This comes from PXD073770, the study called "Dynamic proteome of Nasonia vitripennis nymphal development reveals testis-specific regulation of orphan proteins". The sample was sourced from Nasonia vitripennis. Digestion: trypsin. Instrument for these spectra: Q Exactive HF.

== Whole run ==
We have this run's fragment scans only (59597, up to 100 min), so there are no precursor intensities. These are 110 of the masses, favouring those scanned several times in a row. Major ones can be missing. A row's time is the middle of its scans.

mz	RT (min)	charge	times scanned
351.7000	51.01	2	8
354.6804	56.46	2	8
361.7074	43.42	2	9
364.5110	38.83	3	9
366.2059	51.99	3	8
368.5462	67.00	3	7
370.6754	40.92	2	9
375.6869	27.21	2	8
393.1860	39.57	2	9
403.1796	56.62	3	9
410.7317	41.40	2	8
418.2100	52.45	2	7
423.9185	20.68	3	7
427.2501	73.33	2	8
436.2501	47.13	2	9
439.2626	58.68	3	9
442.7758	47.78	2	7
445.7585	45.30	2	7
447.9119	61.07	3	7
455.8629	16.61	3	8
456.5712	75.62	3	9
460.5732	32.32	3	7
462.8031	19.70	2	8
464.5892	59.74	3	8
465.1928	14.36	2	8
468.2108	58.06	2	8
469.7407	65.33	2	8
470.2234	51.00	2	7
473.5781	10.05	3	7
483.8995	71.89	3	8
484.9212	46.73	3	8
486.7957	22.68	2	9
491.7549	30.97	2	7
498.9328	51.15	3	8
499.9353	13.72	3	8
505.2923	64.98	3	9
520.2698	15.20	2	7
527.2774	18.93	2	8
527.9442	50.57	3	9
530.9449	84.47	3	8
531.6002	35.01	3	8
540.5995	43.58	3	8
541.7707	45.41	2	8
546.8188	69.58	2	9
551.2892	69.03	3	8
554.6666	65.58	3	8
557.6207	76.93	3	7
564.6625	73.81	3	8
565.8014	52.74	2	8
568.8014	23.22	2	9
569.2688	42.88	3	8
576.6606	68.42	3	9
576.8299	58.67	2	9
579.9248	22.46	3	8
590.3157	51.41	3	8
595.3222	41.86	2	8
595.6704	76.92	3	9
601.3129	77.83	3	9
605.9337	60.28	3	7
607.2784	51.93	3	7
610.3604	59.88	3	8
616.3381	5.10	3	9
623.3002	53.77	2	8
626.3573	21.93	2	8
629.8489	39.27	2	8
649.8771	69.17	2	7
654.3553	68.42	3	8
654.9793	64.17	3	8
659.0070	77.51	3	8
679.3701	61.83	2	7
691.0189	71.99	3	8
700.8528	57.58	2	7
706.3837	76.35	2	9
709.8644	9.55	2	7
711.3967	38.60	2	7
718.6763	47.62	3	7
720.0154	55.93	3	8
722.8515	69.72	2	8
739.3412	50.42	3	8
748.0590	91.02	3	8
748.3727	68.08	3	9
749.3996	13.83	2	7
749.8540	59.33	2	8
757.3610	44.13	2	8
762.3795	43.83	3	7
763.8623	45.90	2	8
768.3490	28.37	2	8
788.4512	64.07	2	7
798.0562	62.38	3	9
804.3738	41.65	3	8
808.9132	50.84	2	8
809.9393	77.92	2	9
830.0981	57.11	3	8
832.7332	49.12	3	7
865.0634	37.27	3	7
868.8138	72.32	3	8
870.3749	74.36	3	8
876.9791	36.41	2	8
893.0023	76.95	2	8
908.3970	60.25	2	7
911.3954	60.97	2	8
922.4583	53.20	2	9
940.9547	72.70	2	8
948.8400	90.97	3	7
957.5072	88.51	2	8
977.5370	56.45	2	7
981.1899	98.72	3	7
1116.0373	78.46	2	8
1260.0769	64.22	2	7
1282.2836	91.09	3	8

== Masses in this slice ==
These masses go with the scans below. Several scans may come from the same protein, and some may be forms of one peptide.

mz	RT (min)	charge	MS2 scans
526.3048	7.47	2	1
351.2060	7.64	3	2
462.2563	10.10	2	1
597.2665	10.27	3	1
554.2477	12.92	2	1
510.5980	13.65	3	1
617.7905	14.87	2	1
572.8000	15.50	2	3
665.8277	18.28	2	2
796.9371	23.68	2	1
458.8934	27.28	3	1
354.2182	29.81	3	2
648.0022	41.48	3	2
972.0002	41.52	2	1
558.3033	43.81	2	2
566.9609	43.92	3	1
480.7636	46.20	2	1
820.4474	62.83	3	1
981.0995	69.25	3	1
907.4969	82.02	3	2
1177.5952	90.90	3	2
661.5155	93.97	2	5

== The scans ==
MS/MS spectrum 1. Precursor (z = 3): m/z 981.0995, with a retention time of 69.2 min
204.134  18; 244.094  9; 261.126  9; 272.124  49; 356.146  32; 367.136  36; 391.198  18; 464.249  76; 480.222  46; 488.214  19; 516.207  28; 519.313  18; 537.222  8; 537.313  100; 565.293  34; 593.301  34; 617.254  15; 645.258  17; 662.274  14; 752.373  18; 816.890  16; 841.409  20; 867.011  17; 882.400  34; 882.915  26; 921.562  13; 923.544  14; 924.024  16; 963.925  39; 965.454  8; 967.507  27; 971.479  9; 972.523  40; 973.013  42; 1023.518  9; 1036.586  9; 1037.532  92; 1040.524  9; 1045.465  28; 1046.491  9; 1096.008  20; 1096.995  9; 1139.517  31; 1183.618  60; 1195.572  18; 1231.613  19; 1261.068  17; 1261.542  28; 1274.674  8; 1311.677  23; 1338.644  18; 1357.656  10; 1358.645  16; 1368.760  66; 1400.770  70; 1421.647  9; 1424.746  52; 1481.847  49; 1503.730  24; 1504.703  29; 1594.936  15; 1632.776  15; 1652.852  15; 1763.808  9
Fragment assignments:
y2: 204.13
b3: 272.12
y4: 464.25
b5-NH3: 516.21
y5: 565.29
b6-NH3: 645.26
b6: 662.27
y14²⁺: 752.37
y15²⁺: 816.89
y7: 841.41
y16²⁺: 882.40
y17²⁺: 963.93
y9: 1037.53
y18²⁺: 1045.47
y19²⁺: 1096.01
y20²⁺: 1139.52
y11: 1231.61
y22²⁺: 1261.07
y14: 1503.73
y15: 1632.78
y16: 1763.81
Proposed peptide: VGDFNESTYYMEGNTGHPVFETPYGK with an M+2 precursor [0.95]; VGDFN[+0.9840]ESTYYMEGNTGHPVFETPYGK with an M+1 precursor [0.05]

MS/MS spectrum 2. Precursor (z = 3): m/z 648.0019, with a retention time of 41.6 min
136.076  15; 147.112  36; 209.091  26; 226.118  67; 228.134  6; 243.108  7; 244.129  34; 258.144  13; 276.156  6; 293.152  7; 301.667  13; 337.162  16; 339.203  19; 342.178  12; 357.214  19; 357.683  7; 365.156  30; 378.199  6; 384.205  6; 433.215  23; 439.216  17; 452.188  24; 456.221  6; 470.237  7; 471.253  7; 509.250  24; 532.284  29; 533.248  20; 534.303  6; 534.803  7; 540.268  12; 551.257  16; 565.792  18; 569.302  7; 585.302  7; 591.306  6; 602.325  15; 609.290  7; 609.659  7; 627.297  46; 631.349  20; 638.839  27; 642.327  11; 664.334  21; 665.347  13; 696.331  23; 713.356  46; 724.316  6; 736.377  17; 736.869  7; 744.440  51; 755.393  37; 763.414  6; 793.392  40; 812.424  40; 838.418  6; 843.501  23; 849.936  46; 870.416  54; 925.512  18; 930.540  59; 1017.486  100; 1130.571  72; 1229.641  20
Fragment assignments:
imm Y: 136.08
y1: 147.11
b2-H2O: 226.12
int(LN): 228.13
int(NQ): 243.11
b2: 244.13
y2-H2O: 258.14
y2: 276.16
b5²⁺: 293.15
b3-H2O: 339.20
int(LNN): 342.18
b3: 357.21
y6²⁺: 378.20
y3: 439.22
int(NNQV): 456.22
int(LNNQ): 470.24
b4: 471.25
y8²⁺: 509.25
y4: 540.27
y9²⁺: 565.79
b5: 585.30
y5-H2O: 609.29
y15³⁺: 609.66
y5: 627.30
precursor-NH3³⁺: 642.33
b6-NH3: 696.33
b6: 713.36
y12²⁺: 736.38
y6: 755.39
y13²⁺: 793.39
b7: 812.42
y14²⁺: 849.94
y7: 870.42
b8: 925.51
y8: 1017.49
y9: 1130.57
y10: 1229.64
Proposed peptide: DKLNNQVLFDKSTYEK [0.99]

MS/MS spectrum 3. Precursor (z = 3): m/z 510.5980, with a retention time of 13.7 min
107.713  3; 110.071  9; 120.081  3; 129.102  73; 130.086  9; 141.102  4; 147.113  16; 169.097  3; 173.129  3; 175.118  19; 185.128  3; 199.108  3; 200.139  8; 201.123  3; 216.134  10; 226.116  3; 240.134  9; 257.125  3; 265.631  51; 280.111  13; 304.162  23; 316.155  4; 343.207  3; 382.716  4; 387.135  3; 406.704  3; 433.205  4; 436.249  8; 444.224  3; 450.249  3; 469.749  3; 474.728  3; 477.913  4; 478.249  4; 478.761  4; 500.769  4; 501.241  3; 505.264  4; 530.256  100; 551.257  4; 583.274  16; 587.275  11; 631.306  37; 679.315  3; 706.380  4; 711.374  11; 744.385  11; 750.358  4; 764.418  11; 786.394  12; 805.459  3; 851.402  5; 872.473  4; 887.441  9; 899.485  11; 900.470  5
Fragment assignments:
y1: 175.12
int(AL): 185.13
int(TP): 199.11
b2: 200.14
y4²⁺: 265.63
y2: 304.16
y5²⁺: 316.16
y3: 433.21
y11³⁺: 444.22
b8²⁺: 450.25
b9²⁺: 500.77
y4: 530.26
y5: 631.31
y6: 744.39
b7: 786.39
b8: 899.49
Proposed peptide: AKEKEEALTPEER [0.99]
Further peaks fit a co-eluting peptide: APTAQSSMAR, charge 2, m/z 510.25; its peaks: b2 169.10, y5 551.26, y6 679.32, y7 750.36, y8 851.40

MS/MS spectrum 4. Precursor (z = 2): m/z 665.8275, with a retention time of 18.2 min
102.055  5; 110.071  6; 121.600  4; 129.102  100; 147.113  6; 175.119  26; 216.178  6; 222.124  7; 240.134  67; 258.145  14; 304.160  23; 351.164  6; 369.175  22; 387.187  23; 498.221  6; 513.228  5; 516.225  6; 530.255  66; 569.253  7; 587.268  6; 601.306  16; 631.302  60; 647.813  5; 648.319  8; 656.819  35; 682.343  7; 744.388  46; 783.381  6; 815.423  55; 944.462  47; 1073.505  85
Against scan 3, the neutral mass is about 199.13 Da lighter. Recurring here: scan 3's y1, y2, y4, y5 and y6. Moved by the same mass: scan 3's b7 to 587.27 (b5 here).
Fragment assignments:
a1: 102.06
y1: 175.12
b2-H2O: 240.13
b2: 258.15
y2: 304.16
b3-H2O: 369.18
b3: 387.19
b4-H2O: 498.22
y4-NH3: 513.23
b4: 516.23
y4: 530.26
b5-H2O: 569.25
b5: 587.27
y10²⁺: 601.31
y5: 631.30
precursor-H2O²⁺: 656.82
b6-H2O: 682.34
y6: 744.39
b7-H2O: 783.38
y7: 815.42
y8: 944.46
y9: 1073.51
Proposed peptide: EKEEALTPEER [0.99]

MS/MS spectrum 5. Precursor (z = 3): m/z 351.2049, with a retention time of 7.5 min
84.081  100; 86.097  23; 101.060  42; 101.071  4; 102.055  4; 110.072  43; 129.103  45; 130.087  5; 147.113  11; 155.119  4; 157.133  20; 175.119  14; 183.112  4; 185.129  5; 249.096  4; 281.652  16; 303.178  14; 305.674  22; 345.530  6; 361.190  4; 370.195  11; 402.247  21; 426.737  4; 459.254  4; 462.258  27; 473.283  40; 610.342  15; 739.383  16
Fragment assignments:
imm K-NH3: 84.08
imm L/I: 86.10
imm Q: 101.07
imm E: 102.06
imm H: 110.07
int(AI-CO): 157.13
y1: 175.12
b2-NH3: 183.11
int(AI): 185.13
b5-NH3²⁺: 281.65
y2: 303.18
y5²⁺: 305.67
precursor-NH3³⁺: 345.53
y6-H2O²⁺: 361.19
y6²⁺: 370.20
y3: 402.25
y7²⁺: 426.74
y8²⁺: 462.26
y4: 473.28
y5: 610.34
y6: 739.38
Proposed peptide: KAIEHAVQR [0.99]

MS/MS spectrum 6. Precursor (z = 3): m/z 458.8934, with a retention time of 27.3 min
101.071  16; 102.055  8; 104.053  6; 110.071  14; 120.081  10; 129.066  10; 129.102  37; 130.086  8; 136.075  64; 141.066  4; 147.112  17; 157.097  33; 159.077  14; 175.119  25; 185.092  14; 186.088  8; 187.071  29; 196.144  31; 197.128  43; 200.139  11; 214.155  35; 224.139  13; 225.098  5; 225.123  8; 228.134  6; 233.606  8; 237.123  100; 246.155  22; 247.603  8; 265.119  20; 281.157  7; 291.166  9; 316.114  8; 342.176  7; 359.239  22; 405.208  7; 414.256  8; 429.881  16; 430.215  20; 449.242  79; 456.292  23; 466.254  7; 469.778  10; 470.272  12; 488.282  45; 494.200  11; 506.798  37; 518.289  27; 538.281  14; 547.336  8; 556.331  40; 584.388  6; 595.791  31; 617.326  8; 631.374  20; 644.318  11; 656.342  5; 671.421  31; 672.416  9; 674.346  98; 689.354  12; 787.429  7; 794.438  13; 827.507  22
Fragment assignments:
imm H: 110.07
y1-H2O: 129.10
y1-NH3: 130.09
imm Y: 136.08
y1: 147.11
a2: 157.10
b2: 185.09
y3: 291.17
y4: 405.21
y12³⁺: 429.88
y12³⁺ iso1: 430.22
y8²⁺: 466.25
int(PDGSH): 494.20
y5: 518.29
y10²⁺: 538.28
y11²⁺: 595.79
y6: 631.37
y12²⁺: 644.32
y7: 794.44
Proposed peptide: SPDGSHYILNGSK [0.99]
Further peaks fit a co-eluting peptide: TYVGQGVSKPLAR, charge 3, m/z 459.26; its peaks: y1 175.12, y2 246.16, b2 265.12, y3 359.24, y4 456.29, y5 584.39, y6 671.42, y8 827.51

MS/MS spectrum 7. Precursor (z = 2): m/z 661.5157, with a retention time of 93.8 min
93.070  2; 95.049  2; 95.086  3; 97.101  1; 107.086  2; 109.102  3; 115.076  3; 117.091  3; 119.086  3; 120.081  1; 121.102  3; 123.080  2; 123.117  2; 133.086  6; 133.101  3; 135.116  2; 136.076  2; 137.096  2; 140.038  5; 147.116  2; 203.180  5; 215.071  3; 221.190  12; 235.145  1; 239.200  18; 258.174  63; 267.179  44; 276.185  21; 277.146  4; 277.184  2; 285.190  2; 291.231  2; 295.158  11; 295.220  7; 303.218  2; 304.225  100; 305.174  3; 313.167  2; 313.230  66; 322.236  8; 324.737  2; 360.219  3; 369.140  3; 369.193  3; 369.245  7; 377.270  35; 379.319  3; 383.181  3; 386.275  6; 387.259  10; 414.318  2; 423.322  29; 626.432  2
Fragment assignments: no ion series assigned
Proposed peptide: unknown

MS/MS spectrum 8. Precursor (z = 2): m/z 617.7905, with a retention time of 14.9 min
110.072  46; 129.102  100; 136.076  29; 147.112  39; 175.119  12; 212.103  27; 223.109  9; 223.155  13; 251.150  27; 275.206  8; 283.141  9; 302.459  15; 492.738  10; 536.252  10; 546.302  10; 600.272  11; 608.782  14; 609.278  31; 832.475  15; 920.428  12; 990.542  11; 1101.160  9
Fragment assignments: no ion series assigned
Proposed peptide: no confident match

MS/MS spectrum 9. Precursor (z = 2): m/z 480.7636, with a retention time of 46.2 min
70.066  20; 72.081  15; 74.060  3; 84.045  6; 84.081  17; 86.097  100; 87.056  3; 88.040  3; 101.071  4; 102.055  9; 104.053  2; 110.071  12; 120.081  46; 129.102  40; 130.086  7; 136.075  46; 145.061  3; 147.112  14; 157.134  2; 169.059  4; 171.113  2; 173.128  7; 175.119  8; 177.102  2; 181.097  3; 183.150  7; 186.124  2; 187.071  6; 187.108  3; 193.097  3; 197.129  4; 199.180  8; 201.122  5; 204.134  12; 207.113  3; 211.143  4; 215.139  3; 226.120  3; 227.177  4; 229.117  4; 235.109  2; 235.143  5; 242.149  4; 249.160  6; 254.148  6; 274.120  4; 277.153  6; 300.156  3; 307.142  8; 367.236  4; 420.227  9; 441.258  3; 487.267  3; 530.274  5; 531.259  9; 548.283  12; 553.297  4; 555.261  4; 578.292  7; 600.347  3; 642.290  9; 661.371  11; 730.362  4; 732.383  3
Fragment assignments:
imm E-H2O: 84.05
imm K-NH3: 84.08
imm L/I: 86.10
imm Q: 101.07
a1: 102.06
y1-H2O: 129.10
y1-NH3: 130.09
y1: 147.11
b2-H2O: 169.06
b2: 187.07
b3: 300.16
y2: 307.14
y3: 420.23
y4-H2O: 530.27
y4-NH3: 531.26
y4: 548.28
y5: 661.37
Proposed peptide: EGIIQLC[+57.0215]K [0.99]

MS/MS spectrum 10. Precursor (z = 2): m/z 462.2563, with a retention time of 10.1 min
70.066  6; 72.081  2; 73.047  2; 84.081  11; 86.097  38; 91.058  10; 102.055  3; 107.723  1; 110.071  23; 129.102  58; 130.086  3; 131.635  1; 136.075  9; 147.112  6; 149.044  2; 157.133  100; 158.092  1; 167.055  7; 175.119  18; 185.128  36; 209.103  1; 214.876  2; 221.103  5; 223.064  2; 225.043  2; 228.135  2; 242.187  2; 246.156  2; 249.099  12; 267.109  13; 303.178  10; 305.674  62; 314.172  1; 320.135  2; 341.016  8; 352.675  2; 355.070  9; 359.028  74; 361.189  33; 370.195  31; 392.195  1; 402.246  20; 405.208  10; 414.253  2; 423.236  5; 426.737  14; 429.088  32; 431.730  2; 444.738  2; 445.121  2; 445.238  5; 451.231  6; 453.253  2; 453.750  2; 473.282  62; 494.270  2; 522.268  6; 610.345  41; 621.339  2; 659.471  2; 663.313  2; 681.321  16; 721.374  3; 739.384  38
Relative to scan 5, this peptide measures about 128.09 Da lighter. Recurring here: that scan's y2, y3, y4, y5, y5²⁺, y6, y6²⁺ and y7²⁺.
Fragment assignments:
imm V: 72.08
imm L/I: 86.10
imm E: 102.06
imm H: 110.07
a2: 157.13
y1-NH3: 158.09
y1: 175.12
b2: 185.13
int(HA): 209.10
int(VQ): 228.14
int(EH-H2O): 249.10
int(EH): 267.11
y2: 303.18
y5²⁺: 305.67
b3: 314.17
y6-H2O²⁺: 361.19
y6²⁺: 370.20
y3: 402.25
a4: 423.24
y7²⁺: 426.74
b4: 451.23
precursor-H2O²⁺: 453.25
y4: 473.28
a5: 494.27
b5: 522.27
y5: 610.35
b6: 621.34
y6-H2O: 721.37
y6: 739.38
Proposed peptide: AIEHAVQR [0.99]

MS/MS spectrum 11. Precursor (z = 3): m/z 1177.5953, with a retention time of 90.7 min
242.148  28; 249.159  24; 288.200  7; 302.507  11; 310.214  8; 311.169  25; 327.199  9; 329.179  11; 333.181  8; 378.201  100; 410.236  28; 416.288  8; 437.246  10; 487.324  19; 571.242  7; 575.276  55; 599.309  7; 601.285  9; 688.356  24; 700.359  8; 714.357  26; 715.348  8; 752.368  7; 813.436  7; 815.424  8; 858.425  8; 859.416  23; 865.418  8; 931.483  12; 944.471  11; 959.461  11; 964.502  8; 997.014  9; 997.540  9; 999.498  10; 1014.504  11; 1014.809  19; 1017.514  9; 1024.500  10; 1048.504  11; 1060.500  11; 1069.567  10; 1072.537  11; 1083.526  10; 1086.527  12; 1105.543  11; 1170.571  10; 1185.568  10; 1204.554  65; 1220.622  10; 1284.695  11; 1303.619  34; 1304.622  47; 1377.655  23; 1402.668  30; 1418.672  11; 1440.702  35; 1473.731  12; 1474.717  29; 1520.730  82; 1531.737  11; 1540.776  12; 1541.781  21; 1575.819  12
Fragment assignments: no ion series assigned
Proposed peptide: no reliable match

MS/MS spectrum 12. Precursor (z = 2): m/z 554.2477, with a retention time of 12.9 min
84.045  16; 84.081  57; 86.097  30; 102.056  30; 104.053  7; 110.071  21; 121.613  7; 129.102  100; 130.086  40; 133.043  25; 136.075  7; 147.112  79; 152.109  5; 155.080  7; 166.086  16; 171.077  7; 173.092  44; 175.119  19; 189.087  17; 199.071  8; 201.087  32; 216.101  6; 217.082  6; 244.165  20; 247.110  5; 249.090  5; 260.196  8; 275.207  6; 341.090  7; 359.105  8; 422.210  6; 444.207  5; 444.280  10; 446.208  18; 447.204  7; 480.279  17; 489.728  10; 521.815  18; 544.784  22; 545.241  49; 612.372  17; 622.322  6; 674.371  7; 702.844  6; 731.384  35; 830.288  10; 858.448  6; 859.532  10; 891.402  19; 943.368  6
Fragment assignments:
imm E-H2O: 84.05
imm K-NH3: 84.08
imm L/I: 86.10
a1: 102.06
imm H: 110.07
y1-H2O: 129.10
y1-NH3: 130.09
imm C(cam): 133.04
imm Y: 136.08
y1: 147.11
a2: 189.09
b2-H2O: 199.07
b2: 217.08
y2: 260.20
b3-H2O: 359.11
y8²⁺: 446.21
y4: 480.28
y9²⁺: 489.73
precursor-H2O²⁺: 545.24
y6: 674.37
y7: 731.38
b8-H2O: 830.29
y8: 891.40
b9-H2O: 943.37
Proposed peptide: ESC[+57.0215]GGHGYLK [0.99]

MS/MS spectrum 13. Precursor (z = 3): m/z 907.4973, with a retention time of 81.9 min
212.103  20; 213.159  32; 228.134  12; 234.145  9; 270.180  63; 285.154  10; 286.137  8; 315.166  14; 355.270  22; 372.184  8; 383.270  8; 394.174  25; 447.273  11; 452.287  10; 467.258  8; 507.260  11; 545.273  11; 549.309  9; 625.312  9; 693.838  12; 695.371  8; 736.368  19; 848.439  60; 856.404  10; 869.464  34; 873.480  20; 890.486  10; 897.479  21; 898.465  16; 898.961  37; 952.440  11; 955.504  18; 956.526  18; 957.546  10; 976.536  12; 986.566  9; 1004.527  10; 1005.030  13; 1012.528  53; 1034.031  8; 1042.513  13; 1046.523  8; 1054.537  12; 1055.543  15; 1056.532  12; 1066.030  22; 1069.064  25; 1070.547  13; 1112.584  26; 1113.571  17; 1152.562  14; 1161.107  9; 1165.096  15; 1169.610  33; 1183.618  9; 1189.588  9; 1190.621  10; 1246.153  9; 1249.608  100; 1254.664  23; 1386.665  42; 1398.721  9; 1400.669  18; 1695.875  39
Fragment assignments:
b2: 213.16
int(LN): 228.13
y2: 234.15
b3: 270.18
int(GLN): 285.15
int(LNS): 315.17
a4: 355.27
b4: 383.27
y3: 394.17
int(PLVH): 447.27
y4: 507.26
y12²⁺: 625.31
y13²⁺: 693.84
y7: 736.37
y16²⁺: 848.44
y17²⁺: 898.96
y9: 952.44
y18²⁺: 955.50
y19²⁺: 1012.53
y20²⁺: 1069.06
y21²⁺: 1112.58
y11: 1152.56
y22-NH3²⁺: 1161.11
y22²⁺: 1169.61
y24-NH3²⁺: 1246.15
y12: 1249.61
y24²⁺: 1254.66
y13: 1386.67
y16: 1695.88
Proposed peptide: VIGLNSLNLTPLVHPSLTDSAALC[+57.0215]SK [0.99]

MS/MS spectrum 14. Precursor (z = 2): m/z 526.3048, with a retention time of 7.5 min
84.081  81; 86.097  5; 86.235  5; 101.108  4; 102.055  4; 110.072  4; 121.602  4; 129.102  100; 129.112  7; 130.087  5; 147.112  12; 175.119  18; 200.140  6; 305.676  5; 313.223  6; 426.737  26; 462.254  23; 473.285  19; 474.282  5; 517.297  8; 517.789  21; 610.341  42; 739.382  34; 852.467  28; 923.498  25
Same neutral mass as scan 5, in a different charge state and at about the same time. Recurring here: scan 5's y1, y4, y5, y5²⁺, y6, y7²⁺ and y8²⁺.
Fragment assignments:
imm K-NH3: 84.08
imm L/I: 86.10
a1: 101.11
imm E: 102.06
imm H: 110.07
imm R: 129.11
y1: 175.12
b2: 200.14
y5²⁺: 305.68
b3: 313.22
y7²⁺: 426.74
y8²⁺: 462.25
y4: 473.29
precursor-H2O²⁺: 517.30
precursor-NH3²⁺: 517.79
y5: 610.34
y6: 739.38
y7: 852.47
y8: 923.50
Proposed peptide: KAIEHAVQR [0.99]

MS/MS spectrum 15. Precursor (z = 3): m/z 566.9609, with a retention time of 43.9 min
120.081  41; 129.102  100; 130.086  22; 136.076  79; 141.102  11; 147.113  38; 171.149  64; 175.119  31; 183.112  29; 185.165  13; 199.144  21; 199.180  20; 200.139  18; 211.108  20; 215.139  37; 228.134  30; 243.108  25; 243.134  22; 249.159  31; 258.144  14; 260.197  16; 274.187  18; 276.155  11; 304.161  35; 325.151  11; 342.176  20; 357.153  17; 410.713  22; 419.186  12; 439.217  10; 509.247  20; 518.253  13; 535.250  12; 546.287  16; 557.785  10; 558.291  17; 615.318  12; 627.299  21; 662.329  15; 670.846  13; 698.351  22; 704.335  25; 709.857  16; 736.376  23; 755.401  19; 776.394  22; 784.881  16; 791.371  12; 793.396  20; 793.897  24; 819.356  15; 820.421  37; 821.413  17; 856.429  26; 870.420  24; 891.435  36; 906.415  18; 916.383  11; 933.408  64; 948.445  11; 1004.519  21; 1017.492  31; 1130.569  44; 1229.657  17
Against scan 2, this peptide measures about 243.12 Da lighter. The peaks in common include that scan's y5, y6, y7, y8, y8²⁺, y9, y12²⁺ and y13²⁺. Moved by the same mass: scan 2's b4 to 228.13 (b2 here), b5 to 342.18 (b3 here).
Fragment assignments:
imm F: 120.08
y1-H2O: 129.10
y1-NH3: 130.09
imm Y: 136.08
y1: 147.11
a2: 200.14
b2-NH3: 211.11
b2: 228.13
y2-H2O: 258.14
y2: 276.16
b3-NH3: 325.15
b3: 342.18
int(NNQ): 357.15
y3: 439.22
y8²⁺: 509.25
y10²⁺: 615.32
y5: 627.30
y11-NH3²⁺: 670.85
y12²⁺: 736.38
y6: 755.40
y13-NH3²⁺: 784.88
y13²⁺: 793.40
y13²⁺ iso1: 793.90
y7: 870.42
y8: 1017.49
y9: 1130.57
Proposed peptide: LNNQVLFDKSTYEK [0.99]

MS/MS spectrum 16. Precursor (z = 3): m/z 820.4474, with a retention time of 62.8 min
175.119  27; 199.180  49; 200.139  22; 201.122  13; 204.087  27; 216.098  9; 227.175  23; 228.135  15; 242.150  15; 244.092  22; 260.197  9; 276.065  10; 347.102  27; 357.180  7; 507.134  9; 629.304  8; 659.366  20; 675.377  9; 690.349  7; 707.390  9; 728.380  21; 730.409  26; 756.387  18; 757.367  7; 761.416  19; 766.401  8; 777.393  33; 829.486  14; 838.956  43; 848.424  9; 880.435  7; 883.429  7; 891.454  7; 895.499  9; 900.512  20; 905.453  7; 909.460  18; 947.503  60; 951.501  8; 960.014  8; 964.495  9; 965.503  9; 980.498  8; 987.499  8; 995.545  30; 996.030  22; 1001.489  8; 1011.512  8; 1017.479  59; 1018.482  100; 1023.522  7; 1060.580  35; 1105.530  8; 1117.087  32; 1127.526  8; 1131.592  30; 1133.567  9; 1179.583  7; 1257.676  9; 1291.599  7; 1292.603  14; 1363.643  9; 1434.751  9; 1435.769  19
Fragment assignments:
a2: 199.18
b2: 227.18
int(VAG): 228.14
int(AVA): 242.15
y2: 260.20
int(LNE): 357.18
y6: 659.37
y7: 730.41
b7-NH3: 766.40
y8: 829.49
y16²⁺: 838.96
y17²⁺: 895.50
y9: 900.51
y18-NH3²⁺: 951.50
y18²⁺: 960.01
y19²⁺: 995.55
y21²⁺: 1117.09
y12: 1257.68
Proposed peptide: ILNEAELPGHKDELAVAGNDLLK [0.90]
Further peaks fit a co-eluting peptide: C[+57.0215]DAC[+57.0215]LPYQYGFSR, charge 2, m/z 818.85; its peaks: y1 175.12, b2 276.07, b3 347.10, b4 507.13, y5 629.30, y6 757.37, y8 1017.48

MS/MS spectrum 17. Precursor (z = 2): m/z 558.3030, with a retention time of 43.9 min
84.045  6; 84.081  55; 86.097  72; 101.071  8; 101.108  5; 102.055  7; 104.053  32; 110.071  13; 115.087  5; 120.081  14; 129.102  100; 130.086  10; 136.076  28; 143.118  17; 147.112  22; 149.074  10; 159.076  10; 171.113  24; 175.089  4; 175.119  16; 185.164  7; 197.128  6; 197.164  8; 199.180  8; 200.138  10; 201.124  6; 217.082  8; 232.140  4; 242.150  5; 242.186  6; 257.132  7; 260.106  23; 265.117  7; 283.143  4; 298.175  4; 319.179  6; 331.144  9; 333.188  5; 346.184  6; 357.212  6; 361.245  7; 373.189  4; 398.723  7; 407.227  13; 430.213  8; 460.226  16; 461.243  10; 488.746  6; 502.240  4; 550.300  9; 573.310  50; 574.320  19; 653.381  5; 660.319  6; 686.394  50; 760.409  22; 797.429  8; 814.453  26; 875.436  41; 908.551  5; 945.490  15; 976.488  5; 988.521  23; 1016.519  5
Fragment assignments:
imm Q-NH3: 84.05
imm L/I: 86.10
imm Q: 101.07
imm M: 104.05
a2: 143.12
b2: 171.11
y1: 175.12
y2: 232.14
int(AMQ): 331.14
y3: 346.18
int(MQI): 373.19
b4: 430.21
y4: 460.23
y5: 573.31
y6: 686.39
y7-NH3: 797.43
y7: 814.45
y8: 945.49
Proposed peptide: VAMQILNNGR [0.99]
Further peaks fit a co-eluting peptide: KLDWLQGTR, charge 2, m/z 558.81; its peaks: b2 242.19, y3 333.19, b3 357.21, y4 461.24, y6 760.41, y7 875.44, y8 988.52

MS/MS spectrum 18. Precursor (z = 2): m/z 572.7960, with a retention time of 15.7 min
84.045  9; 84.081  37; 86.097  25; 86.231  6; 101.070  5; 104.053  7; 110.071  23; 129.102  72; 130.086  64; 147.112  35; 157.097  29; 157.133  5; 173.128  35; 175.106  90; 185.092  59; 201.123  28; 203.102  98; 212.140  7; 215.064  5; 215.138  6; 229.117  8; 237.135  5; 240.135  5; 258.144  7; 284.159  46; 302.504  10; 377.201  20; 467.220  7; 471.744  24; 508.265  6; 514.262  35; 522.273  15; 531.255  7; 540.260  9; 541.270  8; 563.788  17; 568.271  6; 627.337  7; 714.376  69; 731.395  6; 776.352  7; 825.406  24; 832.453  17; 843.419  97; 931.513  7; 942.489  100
Fragment assignments:
imm E-H2O: 84.05
imm K-NH3: 84.08
imm L/I: 86.10
imm H: 110.07
y1-H2O: 129.10
y1-NH3: 130.09
y1: 147.11
int(TV-CO): 173.13
a2: 175.11
b2-H2O: 185.09
int(TV): 201.12
b2: 203.10
int(VE): 229.12
y2-H2O: 258.14
b3-H2O: 284.16
y3: 377.20
int(ESLH): 467.22
y8²⁺: 471.74
y4: 514.26
y9²⁺: 522.27
precursor-H2O²⁺: 563.79
y5: 627.34
y6: 714.38
y7-H2O: 825.41
y7: 843.42
y8: 942.49
Proposed peptide: TTVESLHTEK [0.99]

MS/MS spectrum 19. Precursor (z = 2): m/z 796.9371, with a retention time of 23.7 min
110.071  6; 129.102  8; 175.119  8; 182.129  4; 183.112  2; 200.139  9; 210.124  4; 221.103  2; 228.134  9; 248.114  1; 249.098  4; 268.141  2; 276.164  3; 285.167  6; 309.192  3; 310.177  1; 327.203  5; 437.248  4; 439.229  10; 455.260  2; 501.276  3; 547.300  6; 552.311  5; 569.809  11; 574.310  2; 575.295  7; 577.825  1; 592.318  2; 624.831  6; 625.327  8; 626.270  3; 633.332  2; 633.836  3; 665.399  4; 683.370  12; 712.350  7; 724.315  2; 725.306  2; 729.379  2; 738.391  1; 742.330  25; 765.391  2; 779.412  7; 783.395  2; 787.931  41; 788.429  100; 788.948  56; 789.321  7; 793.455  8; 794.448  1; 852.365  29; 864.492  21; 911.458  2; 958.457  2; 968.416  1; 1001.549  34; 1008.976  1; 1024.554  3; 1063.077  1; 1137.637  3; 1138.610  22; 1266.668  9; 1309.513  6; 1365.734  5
Fragment assignments:
imm H: 110.07
y1: 175.12
a2: 200.14
b2-H2O: 210.12
b2: 228.13
y2: 276.16
b3-H2O: 309.19
b3-NH3: 310.18
b3: 327.20
b4-H2O: 437.25
y3: 439.23
b4: 455.26
y8²⁺: 501.28
y4: 552.31
y9²⁺: 569.81
b5-H2O: 574.31
b5-NH3: 575.30
b10²⁺: 577.83
b5: 592.32
y10-H2O²⁺: 624.83
y10-NH3²⁺: 625.33
y10²⁺: 633.84
y5: 665.40
y11²⁺: 683.37
b6-NH3: 712.35
b6: 729.38
b7-NH3: 783.40
precursor-H2O²⁺: 787.93
precursor-NH3²⁺: 788.43
y6: 793.46
y7: 864.49
y8: 1001.55
y9: 1138.61
y10: 1266.67
y11: 1365.73
Proposed peptide: QVVQHHAQLIYTR [0.99]

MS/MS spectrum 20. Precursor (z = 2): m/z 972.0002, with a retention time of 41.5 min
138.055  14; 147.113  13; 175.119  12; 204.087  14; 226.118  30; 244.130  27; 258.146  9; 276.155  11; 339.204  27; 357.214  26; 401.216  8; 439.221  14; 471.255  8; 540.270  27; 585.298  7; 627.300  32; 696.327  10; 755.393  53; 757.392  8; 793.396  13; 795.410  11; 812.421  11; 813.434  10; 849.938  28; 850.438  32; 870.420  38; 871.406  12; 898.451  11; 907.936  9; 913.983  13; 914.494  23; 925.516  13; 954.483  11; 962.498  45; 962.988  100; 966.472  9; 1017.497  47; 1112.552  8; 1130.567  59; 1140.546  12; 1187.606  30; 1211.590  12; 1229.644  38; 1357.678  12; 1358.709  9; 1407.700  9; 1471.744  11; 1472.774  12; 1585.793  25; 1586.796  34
Fragment assignments:
y1: 147.11
b2-H2O: 226.12
b2: 244.13
y2-H2O: 258.15
y2: 276.16
b3-H2O: 339.20
b3: 357.21
y3: 439.22
b4: 471.26
y4: 540.27
b5: 585.30
y5: 627.30
b6-NH3: 696.33
y6: 755.39
y13²⁺: 793.40
b7-NH3: 795.41
b7: 812.42
y14²⁺: 849.94
y14²⁺ iso1: 850.44
y7: 870.42
b15²⁺: 898.45
y15²⁺: 913.98
b8: 925.52
precursor-H2O²⁺: 962.50
precursor-NH3²⁺: 962.99
y8: 1017.50
y9-H2O: 1112.55
y9: 1130.57
b10: 1187.61
y10: 1229.64
y11: 1357.68
y12: 1471.74
y13: 1585.79
y13 iso1: 1586.80
Proposed peptide: DKLNNQVLFDKSTYEK with an M+1 precursor [0.99]

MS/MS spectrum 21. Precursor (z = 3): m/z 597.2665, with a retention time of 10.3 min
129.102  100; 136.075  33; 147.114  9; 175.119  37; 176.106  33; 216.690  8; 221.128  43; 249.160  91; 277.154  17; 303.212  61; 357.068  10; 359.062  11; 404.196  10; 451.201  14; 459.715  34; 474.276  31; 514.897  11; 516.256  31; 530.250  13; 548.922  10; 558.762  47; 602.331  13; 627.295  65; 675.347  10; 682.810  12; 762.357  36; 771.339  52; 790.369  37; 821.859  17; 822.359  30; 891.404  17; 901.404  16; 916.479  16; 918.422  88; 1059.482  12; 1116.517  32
Fragment assignments:
y1: 175.12
a2: 221.13
y2: 303.21
y4: 474.28
y9²⁺: 530.25
y10²⁺: 558.76
y5: 602.33
y11²⁺: 627.30
y12-NH3²⁺: 682.81
y6: 762.36
y13²⁺: 771.34
y14²⁺: 821.86
y14²⁺ iso1: 822.36
y7: 891.40
y9: 1059.48
y10: 1116.52
Proposed peptide: FTC[+57.0215]QHGPAEC[+57.0215]QGNKR [0.99]

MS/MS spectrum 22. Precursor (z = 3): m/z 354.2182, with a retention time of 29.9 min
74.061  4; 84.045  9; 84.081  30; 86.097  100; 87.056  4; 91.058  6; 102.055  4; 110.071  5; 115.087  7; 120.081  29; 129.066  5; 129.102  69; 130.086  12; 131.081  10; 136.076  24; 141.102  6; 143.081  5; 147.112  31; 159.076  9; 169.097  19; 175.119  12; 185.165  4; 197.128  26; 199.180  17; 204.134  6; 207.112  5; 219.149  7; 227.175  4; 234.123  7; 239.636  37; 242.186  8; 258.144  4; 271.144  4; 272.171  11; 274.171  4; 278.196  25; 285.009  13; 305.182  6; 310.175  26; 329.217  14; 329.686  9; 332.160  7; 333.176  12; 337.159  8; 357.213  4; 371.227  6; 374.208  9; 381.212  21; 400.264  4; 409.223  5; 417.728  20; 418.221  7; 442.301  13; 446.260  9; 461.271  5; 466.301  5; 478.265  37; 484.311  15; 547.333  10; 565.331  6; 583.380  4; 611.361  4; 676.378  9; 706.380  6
Fragment assignments:
y1²⁺: 74.06
imm E-H2O: 84.05
imm K-NH3: 84.08
imm L/I: 86.10
imm E: 102.06
y1-H2O: 129.10
y1-NH3: 130.09
imm Y: 136.08
int(PA-CO): 141.10
y1: 147.11
int(PA): 169.10
int(VP): 197.13
a2: 199.18
b2: 227.18
y4²⁺: 239.64
int(LK): 242.19
int(KE): 258.14
y2: 310.18
int(PAY): 332.16
int(KEV): 357.21
int(LKE): 371.23
y3: 381.21
y7-NH3²⁺: 409.22
b4-H2O: 466.30
y4: 478.27
b4: 484.31
b5: 583.38
y6: 706.38
Proposed peptide: LLKEVPAYK [0.99]

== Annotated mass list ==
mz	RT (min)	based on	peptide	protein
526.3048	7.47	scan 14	KAIEHAVQR	Very long-chain specific acyl-CoA dehydrogenase, mitochondrial (A0A7M7G2G8)
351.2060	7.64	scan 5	KAIEHAVQR	Very long-chain specific acyl-CoA dehydrogenase, mitochondrial (A0A7M7G2G8)
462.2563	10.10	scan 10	AIEHAVQR	Very long-chain specific acyl-CoA dehydrogenase, mitochondrial (A0A7M7G2G8)
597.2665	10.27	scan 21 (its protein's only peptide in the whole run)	FTC[+57.0215]QHGPAEC[+57.0215]QGNKR	Gamma-interferon inducible lysosomal thiol reductase (A0A7M7G873) (rests on one peptide)
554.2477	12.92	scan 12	ESC[+57.0215]GGHGYLK	Acyl-coenzyme A oxidase (A0A7M7H713)
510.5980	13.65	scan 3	AKEKEEALTPEER	Eukaryotic translation initiation factor 3 subunit J (A0A7M7G7G8)
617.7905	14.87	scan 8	unassigned	-
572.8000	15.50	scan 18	TTVESLHTEK	Eukaryotic translation initiation factor 3 subunit J (A0A7M7G7G8)
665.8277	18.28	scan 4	EKEEALTPEER	Eukaryotic translation initiation factor 3 subunit J (A0A7M7G7G8)
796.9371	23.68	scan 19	QVVQHHAQLIYTR	40S ribosomal protein S25 (A0A7M7LIR7)
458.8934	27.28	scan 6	SPDGSHYILNGSK	Very long-chain specific acyl-CoA dehydrogenase, mitochondrial (A0A7M7G2G8)
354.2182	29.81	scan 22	LLKEVPAYK	40S ribosomal protein S25 (A0A7M7LIR7)
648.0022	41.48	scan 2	DKLNNQVLFDKSTYEK	40S ribosomal protein S25 (A0A7M7LIR7)
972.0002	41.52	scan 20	DKLNNQVLFDKSTYEK with an M+1 precursor	40S ribosomal protein S25 (A0A7M7LIR7)
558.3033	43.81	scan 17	VAMQILNNGR	Very long-chain specific acyl-CoA dehydrogenase, mitochondrial (A0A7M7G2G8)
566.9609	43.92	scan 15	LNNQVLFDKSTYEK	40S ribosomal protein S25 (A0A7M7LIR7)
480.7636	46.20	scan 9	EGIIQLC[+57.0215]K	Acyl-coenzyme A oxidase (A0A7M7H713)
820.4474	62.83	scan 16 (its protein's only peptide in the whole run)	ILNEAELPGHKDELAVAGNDLLK	Exocyst complex component Sec3 PIP2-binding N-terminal domain-containing protein (A0A7M7QNP3) (rests on one peptide)
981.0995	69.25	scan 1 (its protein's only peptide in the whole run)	VGDFNESTYYMEGNTGHPVFETPYGK with an M+2 precursor	Beta-ureidopropionase (A0A7M7QPC0) (rests on one peptide)
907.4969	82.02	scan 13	VIGLNSLNLTPLVHPSLTDSAALC[+57.0215]SK	Very long-chain specific acyl-CoA dehydrogenase, mitochondrial (A0A7M7G2G8)
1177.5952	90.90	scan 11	unassigned	-
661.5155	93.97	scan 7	unassigned	-

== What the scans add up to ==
- Scans 2, 15, 19, 20 and 22: 4 peptides of 40S ribosomal protein S25 (100116025, A0A7M7LIR7). These scans cover residues 41-65 and 98-110 of its 119 residues.
- Scans 3, 4 and 18: 3 peptides of Eukaryotic translation initiation factor 3 subunit J (100122713, A0A7M7G7G8). These scans cover residues 84-96 and 184-193 of its 233 residues.
- Scans 5, 6, 10, 13, 14 and 17: 5 peptides of Very long-chain specific acyl-CoA dehydrogenase, mitochondrial (A0A7M7G2G8). These scans cover residues 215-227, 312-321, 338-346 and 492-517 of its 633 residues.
- Scans 9 and 12: 2 peptides of Acyl-coenzyme A oxidase (A0A7M7H713). These scans cover residues 424-433 and 624-631 of its 691 residues.